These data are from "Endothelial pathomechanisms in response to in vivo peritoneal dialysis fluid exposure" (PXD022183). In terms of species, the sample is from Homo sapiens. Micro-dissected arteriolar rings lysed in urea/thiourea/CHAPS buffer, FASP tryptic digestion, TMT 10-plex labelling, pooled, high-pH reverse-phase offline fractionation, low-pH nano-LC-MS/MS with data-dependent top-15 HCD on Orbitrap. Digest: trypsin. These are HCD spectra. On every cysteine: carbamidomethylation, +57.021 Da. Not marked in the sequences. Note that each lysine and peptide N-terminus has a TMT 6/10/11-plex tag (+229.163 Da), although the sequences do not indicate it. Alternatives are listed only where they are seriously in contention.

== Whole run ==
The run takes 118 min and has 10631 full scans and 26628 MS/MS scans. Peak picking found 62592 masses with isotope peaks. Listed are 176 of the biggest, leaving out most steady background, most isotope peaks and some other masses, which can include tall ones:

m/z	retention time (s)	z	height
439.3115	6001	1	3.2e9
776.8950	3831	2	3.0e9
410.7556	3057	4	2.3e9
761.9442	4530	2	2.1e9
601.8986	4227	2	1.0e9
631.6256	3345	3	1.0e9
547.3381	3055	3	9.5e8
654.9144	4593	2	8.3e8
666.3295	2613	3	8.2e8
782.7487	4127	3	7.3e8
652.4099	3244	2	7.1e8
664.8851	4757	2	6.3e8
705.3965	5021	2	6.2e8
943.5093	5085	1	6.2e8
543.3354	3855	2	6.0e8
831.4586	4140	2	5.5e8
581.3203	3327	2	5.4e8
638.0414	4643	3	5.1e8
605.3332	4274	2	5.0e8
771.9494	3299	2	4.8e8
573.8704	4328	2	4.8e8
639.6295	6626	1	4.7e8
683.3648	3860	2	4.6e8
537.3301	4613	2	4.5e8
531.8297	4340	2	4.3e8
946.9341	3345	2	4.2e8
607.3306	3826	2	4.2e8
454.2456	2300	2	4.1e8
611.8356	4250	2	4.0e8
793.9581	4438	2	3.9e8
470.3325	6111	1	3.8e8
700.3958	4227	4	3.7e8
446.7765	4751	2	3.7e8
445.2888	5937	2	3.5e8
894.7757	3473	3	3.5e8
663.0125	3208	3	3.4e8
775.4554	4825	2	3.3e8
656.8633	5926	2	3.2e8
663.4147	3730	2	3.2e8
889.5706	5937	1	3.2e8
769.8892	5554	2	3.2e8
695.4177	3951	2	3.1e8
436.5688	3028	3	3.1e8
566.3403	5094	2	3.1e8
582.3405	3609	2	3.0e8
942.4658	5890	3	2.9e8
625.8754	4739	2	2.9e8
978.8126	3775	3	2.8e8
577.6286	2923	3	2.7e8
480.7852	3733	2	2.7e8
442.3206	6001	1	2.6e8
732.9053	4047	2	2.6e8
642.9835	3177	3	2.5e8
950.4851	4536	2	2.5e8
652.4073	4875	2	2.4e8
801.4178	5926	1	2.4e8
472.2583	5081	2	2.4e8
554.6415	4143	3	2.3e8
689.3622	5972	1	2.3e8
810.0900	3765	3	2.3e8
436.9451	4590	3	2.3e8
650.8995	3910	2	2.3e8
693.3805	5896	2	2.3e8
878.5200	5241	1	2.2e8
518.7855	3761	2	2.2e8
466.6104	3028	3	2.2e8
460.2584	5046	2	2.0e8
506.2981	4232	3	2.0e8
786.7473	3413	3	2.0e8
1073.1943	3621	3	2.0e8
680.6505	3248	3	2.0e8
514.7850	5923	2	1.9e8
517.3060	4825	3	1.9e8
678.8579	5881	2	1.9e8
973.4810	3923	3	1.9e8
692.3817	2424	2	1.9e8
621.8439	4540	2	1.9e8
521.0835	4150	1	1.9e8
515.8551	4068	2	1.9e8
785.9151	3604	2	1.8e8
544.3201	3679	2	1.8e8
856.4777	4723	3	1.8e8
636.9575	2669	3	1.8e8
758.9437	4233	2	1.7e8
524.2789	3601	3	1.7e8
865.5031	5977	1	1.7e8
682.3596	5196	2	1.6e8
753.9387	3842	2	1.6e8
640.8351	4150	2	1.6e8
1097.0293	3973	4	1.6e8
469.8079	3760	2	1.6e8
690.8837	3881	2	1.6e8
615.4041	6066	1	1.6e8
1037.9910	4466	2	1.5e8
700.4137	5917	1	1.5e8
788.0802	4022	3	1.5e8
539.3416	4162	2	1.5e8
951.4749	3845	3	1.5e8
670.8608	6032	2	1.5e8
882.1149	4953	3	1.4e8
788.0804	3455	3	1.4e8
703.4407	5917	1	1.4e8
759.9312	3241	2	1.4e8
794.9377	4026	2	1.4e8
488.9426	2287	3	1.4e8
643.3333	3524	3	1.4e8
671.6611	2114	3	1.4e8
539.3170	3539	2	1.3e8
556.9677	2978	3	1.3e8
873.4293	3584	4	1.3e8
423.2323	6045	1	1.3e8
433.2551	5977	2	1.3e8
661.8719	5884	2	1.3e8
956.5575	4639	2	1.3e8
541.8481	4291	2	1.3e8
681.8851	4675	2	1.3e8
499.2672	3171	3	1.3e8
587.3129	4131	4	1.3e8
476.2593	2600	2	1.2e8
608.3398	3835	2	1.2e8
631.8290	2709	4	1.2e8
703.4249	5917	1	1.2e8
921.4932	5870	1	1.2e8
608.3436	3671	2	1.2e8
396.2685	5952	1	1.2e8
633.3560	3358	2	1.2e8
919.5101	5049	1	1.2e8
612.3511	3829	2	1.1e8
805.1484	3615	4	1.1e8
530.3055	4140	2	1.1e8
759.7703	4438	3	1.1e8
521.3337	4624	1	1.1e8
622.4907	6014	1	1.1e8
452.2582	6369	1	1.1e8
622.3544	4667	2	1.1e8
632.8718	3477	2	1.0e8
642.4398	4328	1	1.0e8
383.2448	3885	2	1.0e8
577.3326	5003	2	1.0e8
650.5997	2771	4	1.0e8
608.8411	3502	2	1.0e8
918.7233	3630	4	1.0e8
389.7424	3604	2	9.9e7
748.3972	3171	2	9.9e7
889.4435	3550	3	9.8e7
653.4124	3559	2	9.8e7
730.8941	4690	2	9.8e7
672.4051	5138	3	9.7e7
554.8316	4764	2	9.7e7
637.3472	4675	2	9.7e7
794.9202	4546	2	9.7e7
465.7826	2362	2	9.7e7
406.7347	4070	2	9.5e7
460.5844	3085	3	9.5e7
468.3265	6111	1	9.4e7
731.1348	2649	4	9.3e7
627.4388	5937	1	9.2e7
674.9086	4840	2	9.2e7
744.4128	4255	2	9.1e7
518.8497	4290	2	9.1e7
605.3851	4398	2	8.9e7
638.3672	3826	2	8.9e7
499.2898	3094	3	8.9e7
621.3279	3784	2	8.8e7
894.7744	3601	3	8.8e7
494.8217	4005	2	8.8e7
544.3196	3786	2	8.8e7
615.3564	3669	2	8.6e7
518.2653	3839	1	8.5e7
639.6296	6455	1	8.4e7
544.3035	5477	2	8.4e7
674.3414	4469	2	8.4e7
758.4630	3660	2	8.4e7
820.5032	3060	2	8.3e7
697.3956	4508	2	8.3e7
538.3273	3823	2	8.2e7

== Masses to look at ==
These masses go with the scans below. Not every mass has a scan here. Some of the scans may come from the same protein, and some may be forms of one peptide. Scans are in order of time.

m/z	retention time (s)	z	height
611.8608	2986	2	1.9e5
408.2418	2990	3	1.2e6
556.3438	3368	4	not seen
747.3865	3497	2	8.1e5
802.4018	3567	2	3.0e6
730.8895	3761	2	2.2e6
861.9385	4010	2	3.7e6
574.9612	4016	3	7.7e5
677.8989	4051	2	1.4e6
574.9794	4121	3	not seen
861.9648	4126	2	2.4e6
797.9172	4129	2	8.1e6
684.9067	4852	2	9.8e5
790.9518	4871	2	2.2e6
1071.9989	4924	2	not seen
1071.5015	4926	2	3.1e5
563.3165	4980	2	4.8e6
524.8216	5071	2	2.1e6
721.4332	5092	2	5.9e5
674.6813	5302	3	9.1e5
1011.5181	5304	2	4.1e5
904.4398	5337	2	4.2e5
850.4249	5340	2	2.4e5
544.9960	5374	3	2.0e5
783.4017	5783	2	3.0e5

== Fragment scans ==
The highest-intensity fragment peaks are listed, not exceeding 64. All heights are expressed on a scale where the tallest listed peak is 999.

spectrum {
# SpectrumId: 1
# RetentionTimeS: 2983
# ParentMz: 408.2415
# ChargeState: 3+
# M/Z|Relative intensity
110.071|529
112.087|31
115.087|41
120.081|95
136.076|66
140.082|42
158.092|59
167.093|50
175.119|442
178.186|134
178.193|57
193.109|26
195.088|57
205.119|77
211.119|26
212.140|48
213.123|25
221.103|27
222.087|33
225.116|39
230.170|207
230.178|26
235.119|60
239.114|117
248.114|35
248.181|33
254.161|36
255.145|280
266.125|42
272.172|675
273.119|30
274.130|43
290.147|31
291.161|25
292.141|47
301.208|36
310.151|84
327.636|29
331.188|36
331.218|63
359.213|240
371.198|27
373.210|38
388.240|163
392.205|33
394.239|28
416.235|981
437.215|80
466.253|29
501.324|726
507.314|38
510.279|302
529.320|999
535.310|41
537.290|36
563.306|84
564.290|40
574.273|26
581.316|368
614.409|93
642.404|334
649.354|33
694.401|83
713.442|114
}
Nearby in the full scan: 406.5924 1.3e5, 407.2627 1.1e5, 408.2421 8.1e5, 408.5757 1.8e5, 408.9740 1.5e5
Assignment: EGLLATHPR
Est. probability: 99%
Protein: Microtubule-associated protein 1S (MAP1S, Q66K74)
Peak assignments:
110.071,imm H
112.087,imm R-NH3
158.092,y1-NH3
175.119,y1
205.119,y3²⁺
211.119,int TH-CO
221.103,int TH-H2O
230.170,tag ion
235.119,int HP
239.114,int TH
254.161,y2-H2O
255.145,y2-NH3
272.172,y2
291.161,y5²⁺
292.141,int ATH-H2O
310.151,int ATH
331.218,a1
359.213,b1
388.240,a2
392.205,y3-NH3
416.235,b2
501.324,a3
510.279,y4
529.320,b3
563.306,y5-H2O
564.290,y5-NH3
581.316,y5
614.409,a4
642.404,b4
694.401,y6
713.442,b5

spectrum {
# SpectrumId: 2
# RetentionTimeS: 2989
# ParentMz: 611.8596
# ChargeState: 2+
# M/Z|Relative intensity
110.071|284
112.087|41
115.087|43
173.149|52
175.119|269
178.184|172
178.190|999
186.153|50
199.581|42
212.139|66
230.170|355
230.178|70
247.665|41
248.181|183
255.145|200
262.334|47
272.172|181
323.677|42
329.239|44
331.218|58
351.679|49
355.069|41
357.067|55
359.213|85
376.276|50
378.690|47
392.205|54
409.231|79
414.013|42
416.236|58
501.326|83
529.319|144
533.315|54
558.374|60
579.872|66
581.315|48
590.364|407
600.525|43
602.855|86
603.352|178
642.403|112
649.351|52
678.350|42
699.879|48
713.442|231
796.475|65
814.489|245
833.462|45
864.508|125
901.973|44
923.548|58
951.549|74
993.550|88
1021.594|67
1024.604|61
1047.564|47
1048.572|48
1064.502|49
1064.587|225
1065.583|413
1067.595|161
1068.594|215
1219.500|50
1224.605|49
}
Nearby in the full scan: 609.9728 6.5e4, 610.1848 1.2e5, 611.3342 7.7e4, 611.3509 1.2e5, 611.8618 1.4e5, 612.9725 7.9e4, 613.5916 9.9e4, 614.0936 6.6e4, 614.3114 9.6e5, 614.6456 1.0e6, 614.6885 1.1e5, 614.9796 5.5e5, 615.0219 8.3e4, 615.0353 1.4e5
The same neutral mass as scan 1, in a different charge state and at about the same time. Shared peaks include scan 1's b1, b2, b3, b4, b5, y1, y2 and y5.
Assignment: EGLLATHPR
Est. probability: 99%
Protein: Microtubule-associated protein 1S (MAP1S, Q66K74)
Peak assignments:
110.071,imm H
112.087,imm R-NH3
175.119,y1
230.170,tag ion
255.145,y2-NH3
272.172,y2
331.218,a1
359.213,b1
392.205,y3-NH3
409.231,y3
416.236,b2
501.326,a3
529.319,b3
581.315,y5
602.855,precursor-H2O²⁺
603.352,precursor-NH3²⁺
642.403,b4
713.442,b5
796.475,b6-H2O
814.489,b6
864.508,y8
923.548,a7
951.549,b7

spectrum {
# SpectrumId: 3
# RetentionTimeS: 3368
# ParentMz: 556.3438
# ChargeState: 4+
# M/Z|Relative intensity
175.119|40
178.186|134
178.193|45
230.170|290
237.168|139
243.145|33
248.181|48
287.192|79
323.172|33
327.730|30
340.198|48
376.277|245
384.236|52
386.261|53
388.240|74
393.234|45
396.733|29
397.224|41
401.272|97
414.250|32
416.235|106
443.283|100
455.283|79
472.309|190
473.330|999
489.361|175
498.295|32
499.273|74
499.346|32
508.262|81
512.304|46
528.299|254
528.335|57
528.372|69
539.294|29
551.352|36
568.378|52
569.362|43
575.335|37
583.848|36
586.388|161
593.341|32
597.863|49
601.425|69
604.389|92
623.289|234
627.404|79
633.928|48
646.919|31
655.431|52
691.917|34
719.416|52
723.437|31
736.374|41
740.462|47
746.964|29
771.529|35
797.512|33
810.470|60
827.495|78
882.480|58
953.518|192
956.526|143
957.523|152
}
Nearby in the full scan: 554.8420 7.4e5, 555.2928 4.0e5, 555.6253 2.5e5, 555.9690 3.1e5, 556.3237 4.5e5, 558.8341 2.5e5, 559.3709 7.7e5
Assignment: no reliable match

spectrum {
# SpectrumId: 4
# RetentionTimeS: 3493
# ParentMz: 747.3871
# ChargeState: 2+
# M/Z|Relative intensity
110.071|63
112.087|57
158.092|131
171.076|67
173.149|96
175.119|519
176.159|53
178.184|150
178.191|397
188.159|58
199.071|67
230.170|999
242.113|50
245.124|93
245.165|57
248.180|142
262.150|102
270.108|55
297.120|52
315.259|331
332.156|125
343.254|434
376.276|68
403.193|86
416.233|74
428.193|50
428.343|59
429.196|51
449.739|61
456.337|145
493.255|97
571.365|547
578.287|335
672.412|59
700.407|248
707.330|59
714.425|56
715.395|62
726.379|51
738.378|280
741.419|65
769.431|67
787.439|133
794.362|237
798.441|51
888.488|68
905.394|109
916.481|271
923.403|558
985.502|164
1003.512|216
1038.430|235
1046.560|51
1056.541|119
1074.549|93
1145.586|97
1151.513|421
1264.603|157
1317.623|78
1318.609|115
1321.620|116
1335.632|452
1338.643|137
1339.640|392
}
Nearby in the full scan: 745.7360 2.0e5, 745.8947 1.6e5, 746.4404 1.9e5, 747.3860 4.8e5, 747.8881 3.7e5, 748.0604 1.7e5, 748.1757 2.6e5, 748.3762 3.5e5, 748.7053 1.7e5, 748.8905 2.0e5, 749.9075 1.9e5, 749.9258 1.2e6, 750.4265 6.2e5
Assignment: LLDESESAASSR
Est. probability: 99%
Protein: Mesoderm induction early response protein 1 (MIER1, Q8N108)
Peak assignments:
112.087,imm R-NH3
158.092,y1-NH3
175.119,y1
230.170,tag ion
245.124,y2-NH3
262.150,y2
315.259,a1
332.156,y3-NH3
343.254,b1
403.193,y4-NH3
428.343,a2
456.337,b2
571.365,b3
578.287,y6
672.412,a4
700.407,b4
707.330,y7
738.378,precursor-H2O²⁺
769.431,b5-H2O
787.439,b5
794.362,y8
888.488,a6
905.394,y9-H2O
916.481,b6
923.403,y9
985.502,b7-H2O
1003.512,b7
1038.430,y10
1046.560,a8
1056.541,b8-H2O
1074.549,b8
1145.586,b9
1151.513,y11

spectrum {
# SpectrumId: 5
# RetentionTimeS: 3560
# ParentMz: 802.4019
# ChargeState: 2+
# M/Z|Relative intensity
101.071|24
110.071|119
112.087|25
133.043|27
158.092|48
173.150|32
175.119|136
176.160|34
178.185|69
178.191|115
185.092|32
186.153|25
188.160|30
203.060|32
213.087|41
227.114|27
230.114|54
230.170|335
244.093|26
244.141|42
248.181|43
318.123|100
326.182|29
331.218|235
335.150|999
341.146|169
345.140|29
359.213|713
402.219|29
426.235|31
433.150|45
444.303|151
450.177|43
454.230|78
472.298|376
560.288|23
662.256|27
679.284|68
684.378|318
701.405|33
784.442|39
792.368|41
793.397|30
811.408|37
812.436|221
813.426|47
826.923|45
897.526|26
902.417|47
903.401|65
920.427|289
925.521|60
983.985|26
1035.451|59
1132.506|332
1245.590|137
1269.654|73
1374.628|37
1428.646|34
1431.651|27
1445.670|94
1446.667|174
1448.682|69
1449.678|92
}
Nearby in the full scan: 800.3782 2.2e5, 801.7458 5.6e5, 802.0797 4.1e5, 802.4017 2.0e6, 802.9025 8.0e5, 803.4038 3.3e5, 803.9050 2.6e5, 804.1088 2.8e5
Assignment: ELPDQITQDCR
Est. probability: 99%
Protein: Stabilin-1 (STAB1, Q9NY15)
Peak assignments:
101.071,imm Q
112.087,imm R-NH3
133.043,imm C(cam)
158.092,y1-NH3
175.119,y1
185.092,int PD-CO
213.087,int PD
230.114,int TQ
230.170,tag ion
244.093,int DQ
318.123,y2-NH3
331.218,a1
335.150,y2
341.146,int PDQ
345.140,int TQD
359.213,b1
433.150,y3-NH3
444.303,a2
450.177,y3
454.230,int LPDQ
472.298,b2
662.256,y5-NH3
679.284,y5
684.378,b4
784.442,a5
792.368,y6
793.397,precursor-H2O²⁺
812.436,b5
897.526,a6
902.417,y7-H2O
903.401,y7-NH3
920.427,y7
925.521,b6
1035.451,y8
1132.506,y9
1245.590,y10
1269.654,b9

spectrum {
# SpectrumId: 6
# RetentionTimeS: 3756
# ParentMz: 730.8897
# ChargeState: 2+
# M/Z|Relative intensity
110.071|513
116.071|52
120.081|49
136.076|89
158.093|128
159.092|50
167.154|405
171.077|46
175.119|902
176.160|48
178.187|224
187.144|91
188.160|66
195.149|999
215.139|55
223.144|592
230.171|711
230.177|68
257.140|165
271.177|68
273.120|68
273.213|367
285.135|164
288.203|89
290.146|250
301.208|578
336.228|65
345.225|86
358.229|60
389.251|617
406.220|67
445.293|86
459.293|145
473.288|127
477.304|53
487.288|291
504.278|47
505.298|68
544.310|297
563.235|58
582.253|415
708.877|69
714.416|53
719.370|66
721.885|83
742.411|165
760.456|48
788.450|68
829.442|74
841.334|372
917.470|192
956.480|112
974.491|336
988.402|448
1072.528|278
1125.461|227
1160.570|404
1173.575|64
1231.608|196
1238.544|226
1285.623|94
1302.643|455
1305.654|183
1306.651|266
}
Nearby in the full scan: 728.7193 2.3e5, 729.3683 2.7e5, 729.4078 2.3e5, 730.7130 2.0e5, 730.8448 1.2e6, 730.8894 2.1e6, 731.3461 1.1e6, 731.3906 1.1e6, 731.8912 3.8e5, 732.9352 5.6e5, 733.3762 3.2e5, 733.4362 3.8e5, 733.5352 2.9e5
Assignment: AWGPTSQDTIR
Est. probability: 99%
Protein: UBX domain-containing protein 6 (UBXN6, Q9BZV1)
Peak assignments:
158.093,y1-NH3
159.092,imm W
175.119,y1
230.171,tag ion
271.177,y2-NH3
273.213,a1
288.203,y2
301.208,b1
389.251,y3
459.293,a2
487.288,b2
504.278,y4
544.310,b3
714.416,a5
719.370,y6
721.885,precursor-H2O²⁺
742.411,b5
829.442,b6
917.470,y8
956.480,y9-H2O
974.491,y9
1072.528,b8
1160.570,y10
1173.575,b9

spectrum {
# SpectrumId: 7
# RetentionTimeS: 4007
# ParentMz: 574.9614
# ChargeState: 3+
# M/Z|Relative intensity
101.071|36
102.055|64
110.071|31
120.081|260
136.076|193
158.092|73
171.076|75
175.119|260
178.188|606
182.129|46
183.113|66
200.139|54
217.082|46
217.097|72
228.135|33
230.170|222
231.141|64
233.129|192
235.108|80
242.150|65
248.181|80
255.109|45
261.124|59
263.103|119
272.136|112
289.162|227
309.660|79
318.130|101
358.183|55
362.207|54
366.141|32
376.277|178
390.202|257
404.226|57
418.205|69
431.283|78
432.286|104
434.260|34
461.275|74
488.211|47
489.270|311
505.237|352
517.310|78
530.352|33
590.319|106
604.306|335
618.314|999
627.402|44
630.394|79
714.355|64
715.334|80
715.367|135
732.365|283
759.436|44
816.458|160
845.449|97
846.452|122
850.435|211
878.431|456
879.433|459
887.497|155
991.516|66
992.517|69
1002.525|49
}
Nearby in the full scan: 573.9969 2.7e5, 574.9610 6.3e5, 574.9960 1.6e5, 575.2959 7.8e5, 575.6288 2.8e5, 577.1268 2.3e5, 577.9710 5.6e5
Assignment: CVEPYIQVSENR
Est. probability: 99%
Protein: EGF-containing fibulin-like extracellular matrix protein 2 (EFEMP2, O95967)
Peak assignments:
101.071,imm Q
102.055,imm E
136.076,imm Y
158.092,y1-NH3
175.119,y1
200.139,int QV-CO
217.082,int SE
228.135,int QV
230.170,tag ion
233.129,int PY-CO
242.150,int IQ
261.124,int PY
272.136,y2-NH3
289.162,y2
362.207,a1
390.202,b1
418.205,y3
461.275,a2
488.211,y4-NH3
489.270,b2
505.237,y4
590.319,a3
604.306,y5
618.314,b3
714.355,y6-H2O
715.334,y6-NH3
715.367,b4
732.365,y6
845.449,y7
850.435,a5
878.431,b5
879.433,b5+i
991.516,b6
992.517,b6+i

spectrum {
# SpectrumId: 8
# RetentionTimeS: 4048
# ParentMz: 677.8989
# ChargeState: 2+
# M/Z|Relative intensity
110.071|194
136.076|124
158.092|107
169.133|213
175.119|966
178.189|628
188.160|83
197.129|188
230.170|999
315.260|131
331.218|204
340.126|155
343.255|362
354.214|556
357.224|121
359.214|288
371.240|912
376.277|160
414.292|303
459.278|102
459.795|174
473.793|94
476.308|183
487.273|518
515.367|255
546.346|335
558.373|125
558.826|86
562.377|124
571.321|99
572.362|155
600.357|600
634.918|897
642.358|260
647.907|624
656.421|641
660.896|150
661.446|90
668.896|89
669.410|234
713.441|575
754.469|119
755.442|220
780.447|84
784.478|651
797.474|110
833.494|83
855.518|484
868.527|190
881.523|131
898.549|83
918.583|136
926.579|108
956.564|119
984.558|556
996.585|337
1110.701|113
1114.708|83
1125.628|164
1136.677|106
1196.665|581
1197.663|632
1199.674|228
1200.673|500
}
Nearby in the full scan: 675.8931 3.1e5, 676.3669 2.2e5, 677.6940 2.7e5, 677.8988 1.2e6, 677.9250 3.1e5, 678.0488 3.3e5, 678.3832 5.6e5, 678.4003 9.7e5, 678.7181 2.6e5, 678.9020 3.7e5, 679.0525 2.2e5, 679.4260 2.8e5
Assignment: EQLLAAEPVR
Est. probability: 99%
Protein: UBX domain-containing protein 6 (UBXN6, Q9BZV1)
Peak assignments:
158.092,y1-NH3
169.133,int PV-CO
175.119,y1
197.129,int PV
230.170,tag ion
331.218,a1
354.214,y3-NH3
359.214,b1
371.240,y3
459.278,a2
487.273,b2
571.321,y5
572.362,a3
600.357,b3
642.358,y6
668.896,precursor-H2O²⁺
713.441,b4
755.442,y7
784.478,b5
855.518,b6
868.527,y8
956.564,a7
984.558,b7
996.585,y9

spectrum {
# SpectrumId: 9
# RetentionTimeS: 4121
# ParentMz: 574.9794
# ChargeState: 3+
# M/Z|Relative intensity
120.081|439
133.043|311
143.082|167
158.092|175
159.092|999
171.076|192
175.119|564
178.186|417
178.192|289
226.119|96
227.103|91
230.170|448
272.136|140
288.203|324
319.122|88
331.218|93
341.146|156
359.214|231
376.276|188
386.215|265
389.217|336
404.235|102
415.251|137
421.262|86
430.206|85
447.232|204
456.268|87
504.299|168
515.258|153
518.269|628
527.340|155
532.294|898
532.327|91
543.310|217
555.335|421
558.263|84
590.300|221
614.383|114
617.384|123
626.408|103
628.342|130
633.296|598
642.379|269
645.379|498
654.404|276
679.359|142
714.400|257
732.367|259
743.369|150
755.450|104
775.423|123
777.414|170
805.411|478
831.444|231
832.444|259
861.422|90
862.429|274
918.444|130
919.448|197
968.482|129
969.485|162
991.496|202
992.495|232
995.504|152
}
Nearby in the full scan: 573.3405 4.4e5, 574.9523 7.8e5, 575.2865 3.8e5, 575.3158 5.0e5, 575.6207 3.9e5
Assignment: EPVVTPQDLEGPGR
Est. probability: 99%
Protein: Microtubule-associated protein 1S (MAP1S, Q66K74)
Peak assignments:
158.092,y1-NH3
175.119,y1
230.170,tag ion
331.218,a1
359.214,b1
386.215,y4
456.268,b2
515.258,y5
527.340,a3
555.335,b3
626.408,a4
628.342,y6
654.404,b4
743.369,y7
755.450,b5
968.482,y9

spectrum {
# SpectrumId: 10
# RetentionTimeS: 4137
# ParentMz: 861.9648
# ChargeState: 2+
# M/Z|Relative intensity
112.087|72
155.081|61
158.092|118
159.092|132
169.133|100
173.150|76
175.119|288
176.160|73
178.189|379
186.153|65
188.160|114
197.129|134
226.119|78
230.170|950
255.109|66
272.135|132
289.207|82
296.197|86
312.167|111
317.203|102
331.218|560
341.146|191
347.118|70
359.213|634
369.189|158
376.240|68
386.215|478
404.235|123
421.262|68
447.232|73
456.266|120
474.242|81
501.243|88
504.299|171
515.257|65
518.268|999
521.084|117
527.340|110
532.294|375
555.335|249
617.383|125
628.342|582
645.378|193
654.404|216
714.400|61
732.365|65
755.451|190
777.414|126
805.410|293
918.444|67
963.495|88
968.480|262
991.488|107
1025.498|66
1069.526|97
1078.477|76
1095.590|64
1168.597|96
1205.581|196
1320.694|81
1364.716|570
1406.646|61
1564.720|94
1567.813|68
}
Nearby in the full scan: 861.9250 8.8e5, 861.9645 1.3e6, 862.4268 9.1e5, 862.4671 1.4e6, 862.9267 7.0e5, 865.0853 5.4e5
Same neutral mass as scan 9, at another charge and at about the same time. Recurring here: that scan's b3, b4, b5, y1, y4, y5, y6 and y9.
Assignment: EPVVTPQDLEGPGR
Est. probability: 99%
Protein: Microtubule-associated protein 1S (MAP1S, Q66K74)
Peak assignments:
112.087,imm R-NH3
155.081,int GP
158.092,y1-NH3
169.133,int PV-CO
175.119,y1
197.129,int PV
226.119,int PQ
230.170,tag ion
296.197,int PVV
312.167,y3-NH3
331.218,a1
341.146,int PQD
359.213,b1
369.189,y4-NH3
386.215,y4
456.266,b2
515.257,y5
527.340,a3
555.335,b3
628.342,y6
654.404,b4
755.451,b5
968.480,y9
1069.526,y10
1095.590,b8
1168.597,y11
1320.694,b10-NH3
1364.716,y13

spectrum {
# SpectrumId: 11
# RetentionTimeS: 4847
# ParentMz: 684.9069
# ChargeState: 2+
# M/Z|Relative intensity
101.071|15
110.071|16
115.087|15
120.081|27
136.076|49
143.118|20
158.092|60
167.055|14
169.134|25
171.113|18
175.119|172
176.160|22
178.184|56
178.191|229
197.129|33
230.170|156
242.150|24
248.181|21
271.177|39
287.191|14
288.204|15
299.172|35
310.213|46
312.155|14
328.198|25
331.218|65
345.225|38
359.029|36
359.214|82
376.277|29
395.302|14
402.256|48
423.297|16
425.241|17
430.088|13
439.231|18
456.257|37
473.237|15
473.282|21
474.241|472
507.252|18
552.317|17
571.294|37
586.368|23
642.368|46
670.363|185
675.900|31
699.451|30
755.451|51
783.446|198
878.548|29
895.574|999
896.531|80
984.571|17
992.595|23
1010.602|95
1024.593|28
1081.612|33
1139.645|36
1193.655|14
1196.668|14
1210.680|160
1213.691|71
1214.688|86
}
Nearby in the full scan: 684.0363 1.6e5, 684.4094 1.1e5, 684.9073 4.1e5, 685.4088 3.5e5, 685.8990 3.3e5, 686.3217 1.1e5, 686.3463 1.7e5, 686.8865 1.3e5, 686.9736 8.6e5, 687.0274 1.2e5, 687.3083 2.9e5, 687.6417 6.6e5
Assignment: EDPVLLQGIR
Est. probability: 99%
Protein: Lysine-specific demethylase 3B (KDM3B, Q7LBC6)
Peak assignments:
101.071,imm Q
143.118,int GI-CO
158.092,y1-NH3
169.134,int PV-CO
171.113,int GI
175.119,y1
197.129,int PV
230.170,tag ion
242.150,int LQ
271.177,y2-NH3
288.204,y2
299.172,int LQG
310.213,int PVL
312.155,int DPV
328.198,y3-NH3
331.218,a1
345.225,y3
359.214,b1
423.297,int PVLL
425.241,int DPVL
456.257,y4-NH3
473.282,y4
474.241,b2
571.294,b3
586.368,y5
642.368,a4
670.363,b4
675.900,precursor-H2O²⁺
699.451,y6
755.451,a5
783.446,b5
878.548,y8-NH3
895.574,y8
896.531,b6
992.595,y9-H2O
1010.602,y9
1024.593,b7
1081.612,b8

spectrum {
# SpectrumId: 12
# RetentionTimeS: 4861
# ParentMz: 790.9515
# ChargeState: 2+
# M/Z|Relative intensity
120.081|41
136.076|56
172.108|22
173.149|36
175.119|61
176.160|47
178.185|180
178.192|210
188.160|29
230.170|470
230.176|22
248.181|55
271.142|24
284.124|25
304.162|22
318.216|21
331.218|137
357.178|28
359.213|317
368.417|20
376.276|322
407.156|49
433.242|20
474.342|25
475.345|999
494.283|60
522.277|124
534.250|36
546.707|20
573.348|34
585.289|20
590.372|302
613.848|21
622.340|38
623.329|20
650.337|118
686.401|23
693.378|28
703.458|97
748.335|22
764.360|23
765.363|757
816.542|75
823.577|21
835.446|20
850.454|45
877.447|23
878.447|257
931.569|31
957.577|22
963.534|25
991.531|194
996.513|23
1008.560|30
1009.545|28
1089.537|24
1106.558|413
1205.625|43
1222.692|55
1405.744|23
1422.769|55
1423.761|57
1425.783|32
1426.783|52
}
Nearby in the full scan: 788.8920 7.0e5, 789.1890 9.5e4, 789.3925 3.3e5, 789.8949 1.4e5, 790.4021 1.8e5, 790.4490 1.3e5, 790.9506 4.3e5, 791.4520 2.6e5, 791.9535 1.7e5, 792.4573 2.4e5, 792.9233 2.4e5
Assignment: not identified

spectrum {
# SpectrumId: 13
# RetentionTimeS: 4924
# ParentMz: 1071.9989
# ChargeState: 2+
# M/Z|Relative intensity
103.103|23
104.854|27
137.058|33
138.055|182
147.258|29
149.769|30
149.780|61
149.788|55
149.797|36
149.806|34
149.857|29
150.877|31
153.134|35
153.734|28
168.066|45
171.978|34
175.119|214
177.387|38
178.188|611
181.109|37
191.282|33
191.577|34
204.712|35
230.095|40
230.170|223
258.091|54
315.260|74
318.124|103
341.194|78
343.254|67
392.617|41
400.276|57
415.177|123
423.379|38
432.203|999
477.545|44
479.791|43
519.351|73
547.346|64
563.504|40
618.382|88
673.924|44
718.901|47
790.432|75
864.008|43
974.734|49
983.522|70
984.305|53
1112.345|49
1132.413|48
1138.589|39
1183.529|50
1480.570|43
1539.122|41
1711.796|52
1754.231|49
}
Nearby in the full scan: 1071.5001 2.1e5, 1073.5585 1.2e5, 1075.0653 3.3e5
Assignment: LGFAGDGYQCSPIDPCR as its M+1 isotope
Est. probability: 85%
Could also be: LGFAGDGYQ(deam)CSPIDPCR, 10%
Either deamidation, or the instrument picked a heavier isotope.
Protein: Stabilin-1 (STAB1, Q9NY15)
Peak assignments, assuming the first:
175.119,y1
230.095,int PC-CO
230.170,tag ion
258.091,int PC
315.260,a1
318.124,y2-NH3
343.254,b1
400.276,b2
415.177,y3-NH3
432.203,y3
519.351,a3
547.346,b3
618.382,b4
790.432,b6

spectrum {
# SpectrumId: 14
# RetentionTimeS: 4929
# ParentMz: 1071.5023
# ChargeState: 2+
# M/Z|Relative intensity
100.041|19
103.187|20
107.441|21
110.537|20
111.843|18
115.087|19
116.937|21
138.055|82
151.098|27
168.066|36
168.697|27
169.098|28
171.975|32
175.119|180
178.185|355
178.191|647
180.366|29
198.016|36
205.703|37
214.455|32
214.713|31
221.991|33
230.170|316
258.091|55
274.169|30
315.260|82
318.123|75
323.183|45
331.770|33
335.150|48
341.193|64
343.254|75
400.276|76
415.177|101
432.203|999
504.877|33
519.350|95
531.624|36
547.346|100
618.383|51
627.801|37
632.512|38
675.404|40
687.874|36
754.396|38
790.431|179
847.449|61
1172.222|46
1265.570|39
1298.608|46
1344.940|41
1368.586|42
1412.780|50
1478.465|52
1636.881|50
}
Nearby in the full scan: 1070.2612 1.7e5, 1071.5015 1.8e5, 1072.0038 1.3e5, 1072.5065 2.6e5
Assignment: LGFAGDGYQCSPIDPCR
Est. probability: 99%
Protein: Stabilin-1 (STAB1, Q9NY15)
Peak assignments:
175.119,y1
230.170,tag ion
258.091,int PC
315.260,a1
318.123,y2-NH3
335.150,y2
343.254,b1
400.276,b2
415.177,y3-NH3
432.203,y3
519.350,a3
547.346,b3
618.383,b4
675.404,b5
790.431,b6
847.449,b7
1298.608,b10

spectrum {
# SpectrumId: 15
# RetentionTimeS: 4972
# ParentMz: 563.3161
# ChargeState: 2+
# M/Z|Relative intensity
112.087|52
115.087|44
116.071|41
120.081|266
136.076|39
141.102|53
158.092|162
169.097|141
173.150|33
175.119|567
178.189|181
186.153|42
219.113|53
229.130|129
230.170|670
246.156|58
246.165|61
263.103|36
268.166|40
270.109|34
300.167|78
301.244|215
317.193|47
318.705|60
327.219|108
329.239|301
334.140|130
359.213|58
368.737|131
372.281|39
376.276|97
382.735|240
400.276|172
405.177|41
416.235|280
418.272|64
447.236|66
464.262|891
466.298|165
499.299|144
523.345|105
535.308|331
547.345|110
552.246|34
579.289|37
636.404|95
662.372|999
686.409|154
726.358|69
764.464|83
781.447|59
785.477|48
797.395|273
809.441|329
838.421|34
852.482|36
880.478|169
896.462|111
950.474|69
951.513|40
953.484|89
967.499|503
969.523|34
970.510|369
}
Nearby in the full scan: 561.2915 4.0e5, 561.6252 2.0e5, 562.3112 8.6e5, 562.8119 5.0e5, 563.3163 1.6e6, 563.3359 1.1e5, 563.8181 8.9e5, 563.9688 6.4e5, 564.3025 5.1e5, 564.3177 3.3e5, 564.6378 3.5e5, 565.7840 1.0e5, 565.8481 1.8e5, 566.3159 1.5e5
Assignment: VAFDFAAR
Est. probability: 99%
Protein: Isobutyryl-CoA dehydrogenase, mitochondrial (ACAD8, Q9UKU7)
Peak assignments:
112.087,imm R-NH3
120.081,imm F
158.092,y1-NH3
175.119,y1
219.113,int AF
229.130,y2-NH3
230.170,tag ion
246.156,y2
263.103,int FD
300.167,y3-NH3
301.244,a1
317.193,y3
329.239,b1
334.140,int AFD
372.281,a2
400.276,b2
405.177,int DFAA
447.236,y4-NH3
464.262,y4
547.345,b3
579.289,y5
662.372,b4
726.358,y6
781.447,a5
797.395,y7
809.441,b5
852.482,a6
880.478,b6
951.513,b7

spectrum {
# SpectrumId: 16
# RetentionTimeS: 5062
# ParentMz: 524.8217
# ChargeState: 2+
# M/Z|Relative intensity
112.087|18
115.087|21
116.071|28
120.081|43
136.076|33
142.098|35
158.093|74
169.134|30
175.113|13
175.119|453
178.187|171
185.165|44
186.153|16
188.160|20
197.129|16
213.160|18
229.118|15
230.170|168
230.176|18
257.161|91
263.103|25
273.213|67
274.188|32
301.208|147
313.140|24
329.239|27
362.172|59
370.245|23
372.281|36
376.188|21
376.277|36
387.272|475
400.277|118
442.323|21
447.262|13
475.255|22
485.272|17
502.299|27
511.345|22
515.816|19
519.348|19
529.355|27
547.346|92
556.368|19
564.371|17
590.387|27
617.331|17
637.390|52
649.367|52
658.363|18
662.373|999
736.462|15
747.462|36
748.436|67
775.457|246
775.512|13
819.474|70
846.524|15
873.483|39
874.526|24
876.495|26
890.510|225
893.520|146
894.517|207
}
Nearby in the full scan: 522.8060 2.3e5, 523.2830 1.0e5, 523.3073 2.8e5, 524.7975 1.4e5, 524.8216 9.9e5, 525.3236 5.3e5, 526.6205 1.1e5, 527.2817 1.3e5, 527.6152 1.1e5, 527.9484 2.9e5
Assignment: AVFDIVR
Est. probability: 99%
Protein: Erlin-1 (ERLIN1, O75477)
Peak assignments:
112.087,imm R-NH3
120.081,imm F
158.093,y1-NH3
175.119,y1
185.165,int IV-CO
213.160,int IV
229.118,int DI
230.170,tag ion
257.161,y2-NH3
263.103,int FD
273.213,a1
274.188,y2
301.208,b1
362.172,int VFD
370.245,y3-NH3
372.281,a2
376.188,int FDI
387.272,y3
400.277,b2
475.255,int VFDI
485.272,y4-NH3
502.299,y4
515.816,precursor-H2O²⁺
519.348,a3
547.346,b3
649.367,y5
662.373,b4
747.462,a5
748.436,y6
775.457,b5
846.524,a6
874.526,b6

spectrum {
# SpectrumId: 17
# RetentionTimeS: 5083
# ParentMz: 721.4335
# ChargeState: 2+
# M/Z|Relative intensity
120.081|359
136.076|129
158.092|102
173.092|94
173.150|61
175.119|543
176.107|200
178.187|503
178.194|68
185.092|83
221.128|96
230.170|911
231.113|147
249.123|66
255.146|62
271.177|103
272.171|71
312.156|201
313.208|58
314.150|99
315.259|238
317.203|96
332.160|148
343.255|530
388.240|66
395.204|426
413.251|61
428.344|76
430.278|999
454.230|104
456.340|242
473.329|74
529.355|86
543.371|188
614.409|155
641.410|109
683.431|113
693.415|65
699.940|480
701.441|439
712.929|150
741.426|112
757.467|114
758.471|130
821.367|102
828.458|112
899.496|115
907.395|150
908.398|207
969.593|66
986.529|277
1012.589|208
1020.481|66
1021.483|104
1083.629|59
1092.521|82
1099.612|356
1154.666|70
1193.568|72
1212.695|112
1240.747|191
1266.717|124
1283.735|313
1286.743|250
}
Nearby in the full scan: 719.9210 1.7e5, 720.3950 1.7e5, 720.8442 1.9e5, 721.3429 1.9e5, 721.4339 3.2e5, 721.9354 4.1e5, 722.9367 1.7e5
Assignment: LLSASPVDAAIR
Est. probability: 99%
Protein: Aladin (AAAS, Q9NRG9)
Peak assignments:
158.092,y1-NH3
175.119,y1
185.092,int SP
230.170,tag ion
271.177,y2-NH3
312.156,int PVD
315.259,a1
343.255,b1
413.251,y4-NH3
428.344,a2
430.278,y4
454.230,int PVDAA
456.340,b2
543.371,b3
614.409,b4
683.431,b5-H2O
701.441,b5
741.426,y7
828.458,y8
899.496,y9
986.529,y10
1012.589,b8
1083.629,b9
1099.612,y11
1154.666,b10

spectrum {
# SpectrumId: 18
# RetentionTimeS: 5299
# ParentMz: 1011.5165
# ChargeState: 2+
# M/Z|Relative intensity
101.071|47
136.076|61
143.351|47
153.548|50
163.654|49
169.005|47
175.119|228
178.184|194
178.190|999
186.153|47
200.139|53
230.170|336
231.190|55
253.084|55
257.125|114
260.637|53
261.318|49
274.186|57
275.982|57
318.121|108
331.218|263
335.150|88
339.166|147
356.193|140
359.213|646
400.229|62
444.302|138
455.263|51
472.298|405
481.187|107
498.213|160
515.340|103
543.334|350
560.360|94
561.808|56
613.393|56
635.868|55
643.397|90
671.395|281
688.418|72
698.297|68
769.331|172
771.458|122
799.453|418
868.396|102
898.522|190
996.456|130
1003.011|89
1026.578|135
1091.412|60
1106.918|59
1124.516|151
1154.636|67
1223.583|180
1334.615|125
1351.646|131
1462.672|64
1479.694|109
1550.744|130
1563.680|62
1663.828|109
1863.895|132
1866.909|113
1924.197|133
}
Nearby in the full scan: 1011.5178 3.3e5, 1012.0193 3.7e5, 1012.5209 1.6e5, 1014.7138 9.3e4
Assignment: ELAQQVQQVAAEYCR
Est. probability: 99%
Protein: Probable ATP-dependent RNA helicase DDX5 (DDX5, P17844)
Peak assignments:
101.071,imm Q
136.076,imm Y
175.119,y1
230.170,tag ion
257.125,int QQ
318.121,y2-NH3
331.218,a1
335.150,y2
356.193,int QQV
359.213,b1
444.302,a2
455.263,int VQQV
472.298,b2
481.187,y3-NH3
498.213,y3
515.340,a3
543.334,b3
643.397,a4
671.395,b4
698.297,y5
769.331,y6
771.458,a5
799.453,b5
868.396,y7
898.522,b6
996.456,y8
1003.011,precursor-NH3²⁺
1026.578,b7
1124.516,y9
1154.636,b8
1223.583,y10
1334.615,y11-NH3
1351.646,y11
1462.672,y12-NH3
1479.694,y12
1550.744,y13
1663.828,y14

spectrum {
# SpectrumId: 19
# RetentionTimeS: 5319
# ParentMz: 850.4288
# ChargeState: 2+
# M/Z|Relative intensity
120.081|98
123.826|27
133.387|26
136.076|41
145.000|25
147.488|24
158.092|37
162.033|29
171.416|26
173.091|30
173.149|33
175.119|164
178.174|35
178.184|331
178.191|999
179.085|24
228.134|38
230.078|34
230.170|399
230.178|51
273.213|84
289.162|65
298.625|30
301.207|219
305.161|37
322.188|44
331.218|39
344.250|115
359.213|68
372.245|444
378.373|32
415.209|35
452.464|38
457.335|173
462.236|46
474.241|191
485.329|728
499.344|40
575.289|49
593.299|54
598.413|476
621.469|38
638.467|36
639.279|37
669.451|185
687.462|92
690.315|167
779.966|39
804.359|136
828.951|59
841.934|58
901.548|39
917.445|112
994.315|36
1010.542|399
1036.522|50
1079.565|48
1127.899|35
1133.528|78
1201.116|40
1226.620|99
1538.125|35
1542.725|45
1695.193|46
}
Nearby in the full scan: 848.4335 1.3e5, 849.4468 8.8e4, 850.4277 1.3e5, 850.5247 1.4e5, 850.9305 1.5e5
Assignment: EDTN(deam)NLFSVQFR
Est. probability: 99%
Protein: Presequence protease, mitochondrial (PITRM1, Q5JRX3)
Peak assignments:
120.081,imm F
158.092,y1-NH3
175.119,y1
230.170,tag ion
305.161,y2-NH3
322.188,y2
331.218,a1
359.213,b1
462.236,int NLFS
474.241,b2
575.289,b3
690.315,b4
804.359,b5
917.445,b6
1010.542,y8
1133.528,b8-H2O
1226.620,y10

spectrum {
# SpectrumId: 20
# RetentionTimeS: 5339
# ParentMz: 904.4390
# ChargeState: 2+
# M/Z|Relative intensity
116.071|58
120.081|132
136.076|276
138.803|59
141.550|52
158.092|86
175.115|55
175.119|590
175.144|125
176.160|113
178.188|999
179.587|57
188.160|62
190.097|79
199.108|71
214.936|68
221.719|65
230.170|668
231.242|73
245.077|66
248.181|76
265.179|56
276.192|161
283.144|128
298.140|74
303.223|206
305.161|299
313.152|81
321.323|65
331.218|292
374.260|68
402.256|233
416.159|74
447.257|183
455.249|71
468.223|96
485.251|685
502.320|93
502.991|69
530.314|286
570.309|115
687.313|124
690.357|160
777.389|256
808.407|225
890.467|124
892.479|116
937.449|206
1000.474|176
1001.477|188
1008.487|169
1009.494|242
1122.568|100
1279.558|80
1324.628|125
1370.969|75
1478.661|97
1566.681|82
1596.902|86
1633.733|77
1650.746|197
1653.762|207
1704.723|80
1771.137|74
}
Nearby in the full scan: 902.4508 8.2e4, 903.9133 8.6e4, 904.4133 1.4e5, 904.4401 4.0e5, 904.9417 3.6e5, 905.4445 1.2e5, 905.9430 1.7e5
Assignment: TAQYDEAISDYFR
Est. probability: 99%
Protein: Bifunctional purine biosynthesis protein ATIC (ATIC, P31939)
Peak assignments:
120.081,imm F
136.076,imm Y
158.092,y1-NH3
175.119,y1
230.170,tag ion
245.077,int DE
303.223,a1
305.161,y2-NH3
331.218,b1
374.260,a2
402.256,b2
468.223,y3-NH3
485.251,y3
502.320,a3
530.314,b3
687.313,y5
808.407,b5
937.449,b6
1000.474,y8
1001.477,y8+i
1008.487,b7

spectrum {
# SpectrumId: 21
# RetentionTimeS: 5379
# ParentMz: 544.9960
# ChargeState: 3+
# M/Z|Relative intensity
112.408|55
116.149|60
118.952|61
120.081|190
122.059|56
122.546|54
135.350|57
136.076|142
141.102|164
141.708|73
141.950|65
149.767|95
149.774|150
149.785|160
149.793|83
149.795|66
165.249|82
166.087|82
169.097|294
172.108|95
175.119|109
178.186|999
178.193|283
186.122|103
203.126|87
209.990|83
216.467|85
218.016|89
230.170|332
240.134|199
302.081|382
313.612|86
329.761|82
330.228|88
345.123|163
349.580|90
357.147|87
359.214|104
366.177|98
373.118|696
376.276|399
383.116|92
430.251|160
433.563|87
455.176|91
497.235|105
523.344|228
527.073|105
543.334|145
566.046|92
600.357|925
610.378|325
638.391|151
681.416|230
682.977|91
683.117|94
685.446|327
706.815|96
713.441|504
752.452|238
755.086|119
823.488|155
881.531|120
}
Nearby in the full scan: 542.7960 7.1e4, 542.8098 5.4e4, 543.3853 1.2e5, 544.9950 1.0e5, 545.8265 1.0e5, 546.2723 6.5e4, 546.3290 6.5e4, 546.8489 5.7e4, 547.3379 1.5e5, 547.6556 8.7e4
Assignment: EALGIPAAASFK
Est. probability: 99%
Protein: Bifunctional purine biosynthesis protein ATIC (ATIC, P31939)
Peak assignments:
120.081,imm F
230.170,tag ion
240.134,int PAA
359.214,b1
376.276,y1
430.251,b2
523.344,y2
543.334,b3
600.357,b4
610.378,y3
681.416,y4
685.446,a5
713.441,b5
752.452,y5
823.488,y6
881.531,b7

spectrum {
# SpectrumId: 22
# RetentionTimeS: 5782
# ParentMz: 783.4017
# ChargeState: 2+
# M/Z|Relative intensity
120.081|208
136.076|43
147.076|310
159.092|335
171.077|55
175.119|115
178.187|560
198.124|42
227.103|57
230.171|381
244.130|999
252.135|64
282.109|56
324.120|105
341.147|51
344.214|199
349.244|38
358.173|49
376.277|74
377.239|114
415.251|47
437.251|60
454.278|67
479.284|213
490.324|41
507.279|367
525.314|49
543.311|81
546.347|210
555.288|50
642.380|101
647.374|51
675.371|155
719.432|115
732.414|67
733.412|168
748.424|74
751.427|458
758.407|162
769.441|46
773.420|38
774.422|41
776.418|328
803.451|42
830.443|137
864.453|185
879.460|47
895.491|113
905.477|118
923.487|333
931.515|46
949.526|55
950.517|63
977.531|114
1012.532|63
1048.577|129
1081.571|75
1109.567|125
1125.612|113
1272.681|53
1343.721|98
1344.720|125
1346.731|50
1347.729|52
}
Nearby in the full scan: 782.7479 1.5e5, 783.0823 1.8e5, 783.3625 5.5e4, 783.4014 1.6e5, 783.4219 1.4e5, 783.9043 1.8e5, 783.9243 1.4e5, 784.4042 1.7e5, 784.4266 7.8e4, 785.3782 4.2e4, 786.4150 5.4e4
Assignment: NYPATFWVNPQ
Est. probability: 99%
Protein: Calpain-1 catalytic subunit (CAPN1, P07384)
Peak assignments:
120.081,imm F
136.076,imm Y
147.076,y1
159.092,imm W
227.103,y2-NH3
230.171,tag ion
244.130,y2
341.147,y3-NH3
344.214,b1
358.173,y3
479.284,a2
507.279,b2
647.374,a4
675.371,b4
748.424,a5
758.407,b5-H2O
776.418,b5
895.491,a6
905.477,b6-H2O
923.487,b6
1081.571,a7
1109.567,b7

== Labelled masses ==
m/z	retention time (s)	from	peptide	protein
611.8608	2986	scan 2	EGLLATHPR	MAP1S
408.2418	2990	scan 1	EGLLATHPR	MAP1S
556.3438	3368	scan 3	unlabelled	-
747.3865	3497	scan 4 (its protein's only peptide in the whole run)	LLDESESAASSR	MIER1 (rests on one peptide)
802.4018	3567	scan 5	ELPDQITQDCR	STAB1
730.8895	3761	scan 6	AWGPTSQDTIR	UBXN6
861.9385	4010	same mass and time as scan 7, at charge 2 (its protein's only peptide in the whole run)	CVEPYIQVSENR	EFEMP2 (rests on one peptide)
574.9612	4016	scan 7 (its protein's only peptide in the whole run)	CVEPYIQVSENR	EFEMP2 (rests on one peptide)
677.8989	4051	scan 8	EQLLAAEPVR	UBXN6
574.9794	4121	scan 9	EPVVTPQDLEGPGR	MAP1S
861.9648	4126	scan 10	EPVVTPQDLEGPGR	MAP1S
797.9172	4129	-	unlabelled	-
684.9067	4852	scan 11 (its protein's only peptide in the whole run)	EDPVLLQGIR	KDM3B (rests on one peptide)
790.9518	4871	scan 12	unlabelled	-
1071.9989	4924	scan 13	LGFAGDGYQCSPIDPCR as its M+1 isotope	STAB1
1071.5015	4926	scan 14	LGFAGDGYQCSPIDPCR	STAB1
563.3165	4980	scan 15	VAFDFAAR	ACAD8
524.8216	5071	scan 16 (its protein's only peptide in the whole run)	AVFDIVR	ERLIN1 (rests on one peptide)
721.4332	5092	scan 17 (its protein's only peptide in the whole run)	LLSASPVDAAIR	AAAS (rests on one peptide)
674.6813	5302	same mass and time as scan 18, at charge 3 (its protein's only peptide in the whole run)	ELAQQVQQVAAEYCR	DDX5 (rests on one peptide)
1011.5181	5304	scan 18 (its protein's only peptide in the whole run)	ELAQQVQQVAAEYCR	DDX5 (rests on one peptide)
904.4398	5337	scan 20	TAQYDEAISDYFR	ATIC
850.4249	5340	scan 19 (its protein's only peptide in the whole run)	EDTN(deam)NLFSVQFR	PITRM1 (rests on one peptide)
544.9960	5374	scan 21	EALGIPAAASFK	ATIC
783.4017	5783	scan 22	NYPATFWVNPQ	CAPN1

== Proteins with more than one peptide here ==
- Scans 1, 2, 9 and 10: 2 peptides of Microtubule-associated protein 1S (MAP1S, Q66K74). These scans cover residues 456-469 and 485-493 of its 1059 residues.
- Scans 5, 13 and 14: 2 peptides of Stabilin-1 (STAB1, Q9NY15). These scans cover residues 62-72 and 936-952 of its 2570 residues.
- Scans 6 and 8: 2 peptides of UBX domain-containing protein 6 (UBXN6, Q9BZV1). These scans cover residues 70-80 and 258-267 of its 441 residues.
- Scans 20 and 21: 2 peptides of Bifunctional purine biosynthesis protein ATIC (ATIC, P31939). These scans cover residues 182-194 and 255-266 of its 592 residues.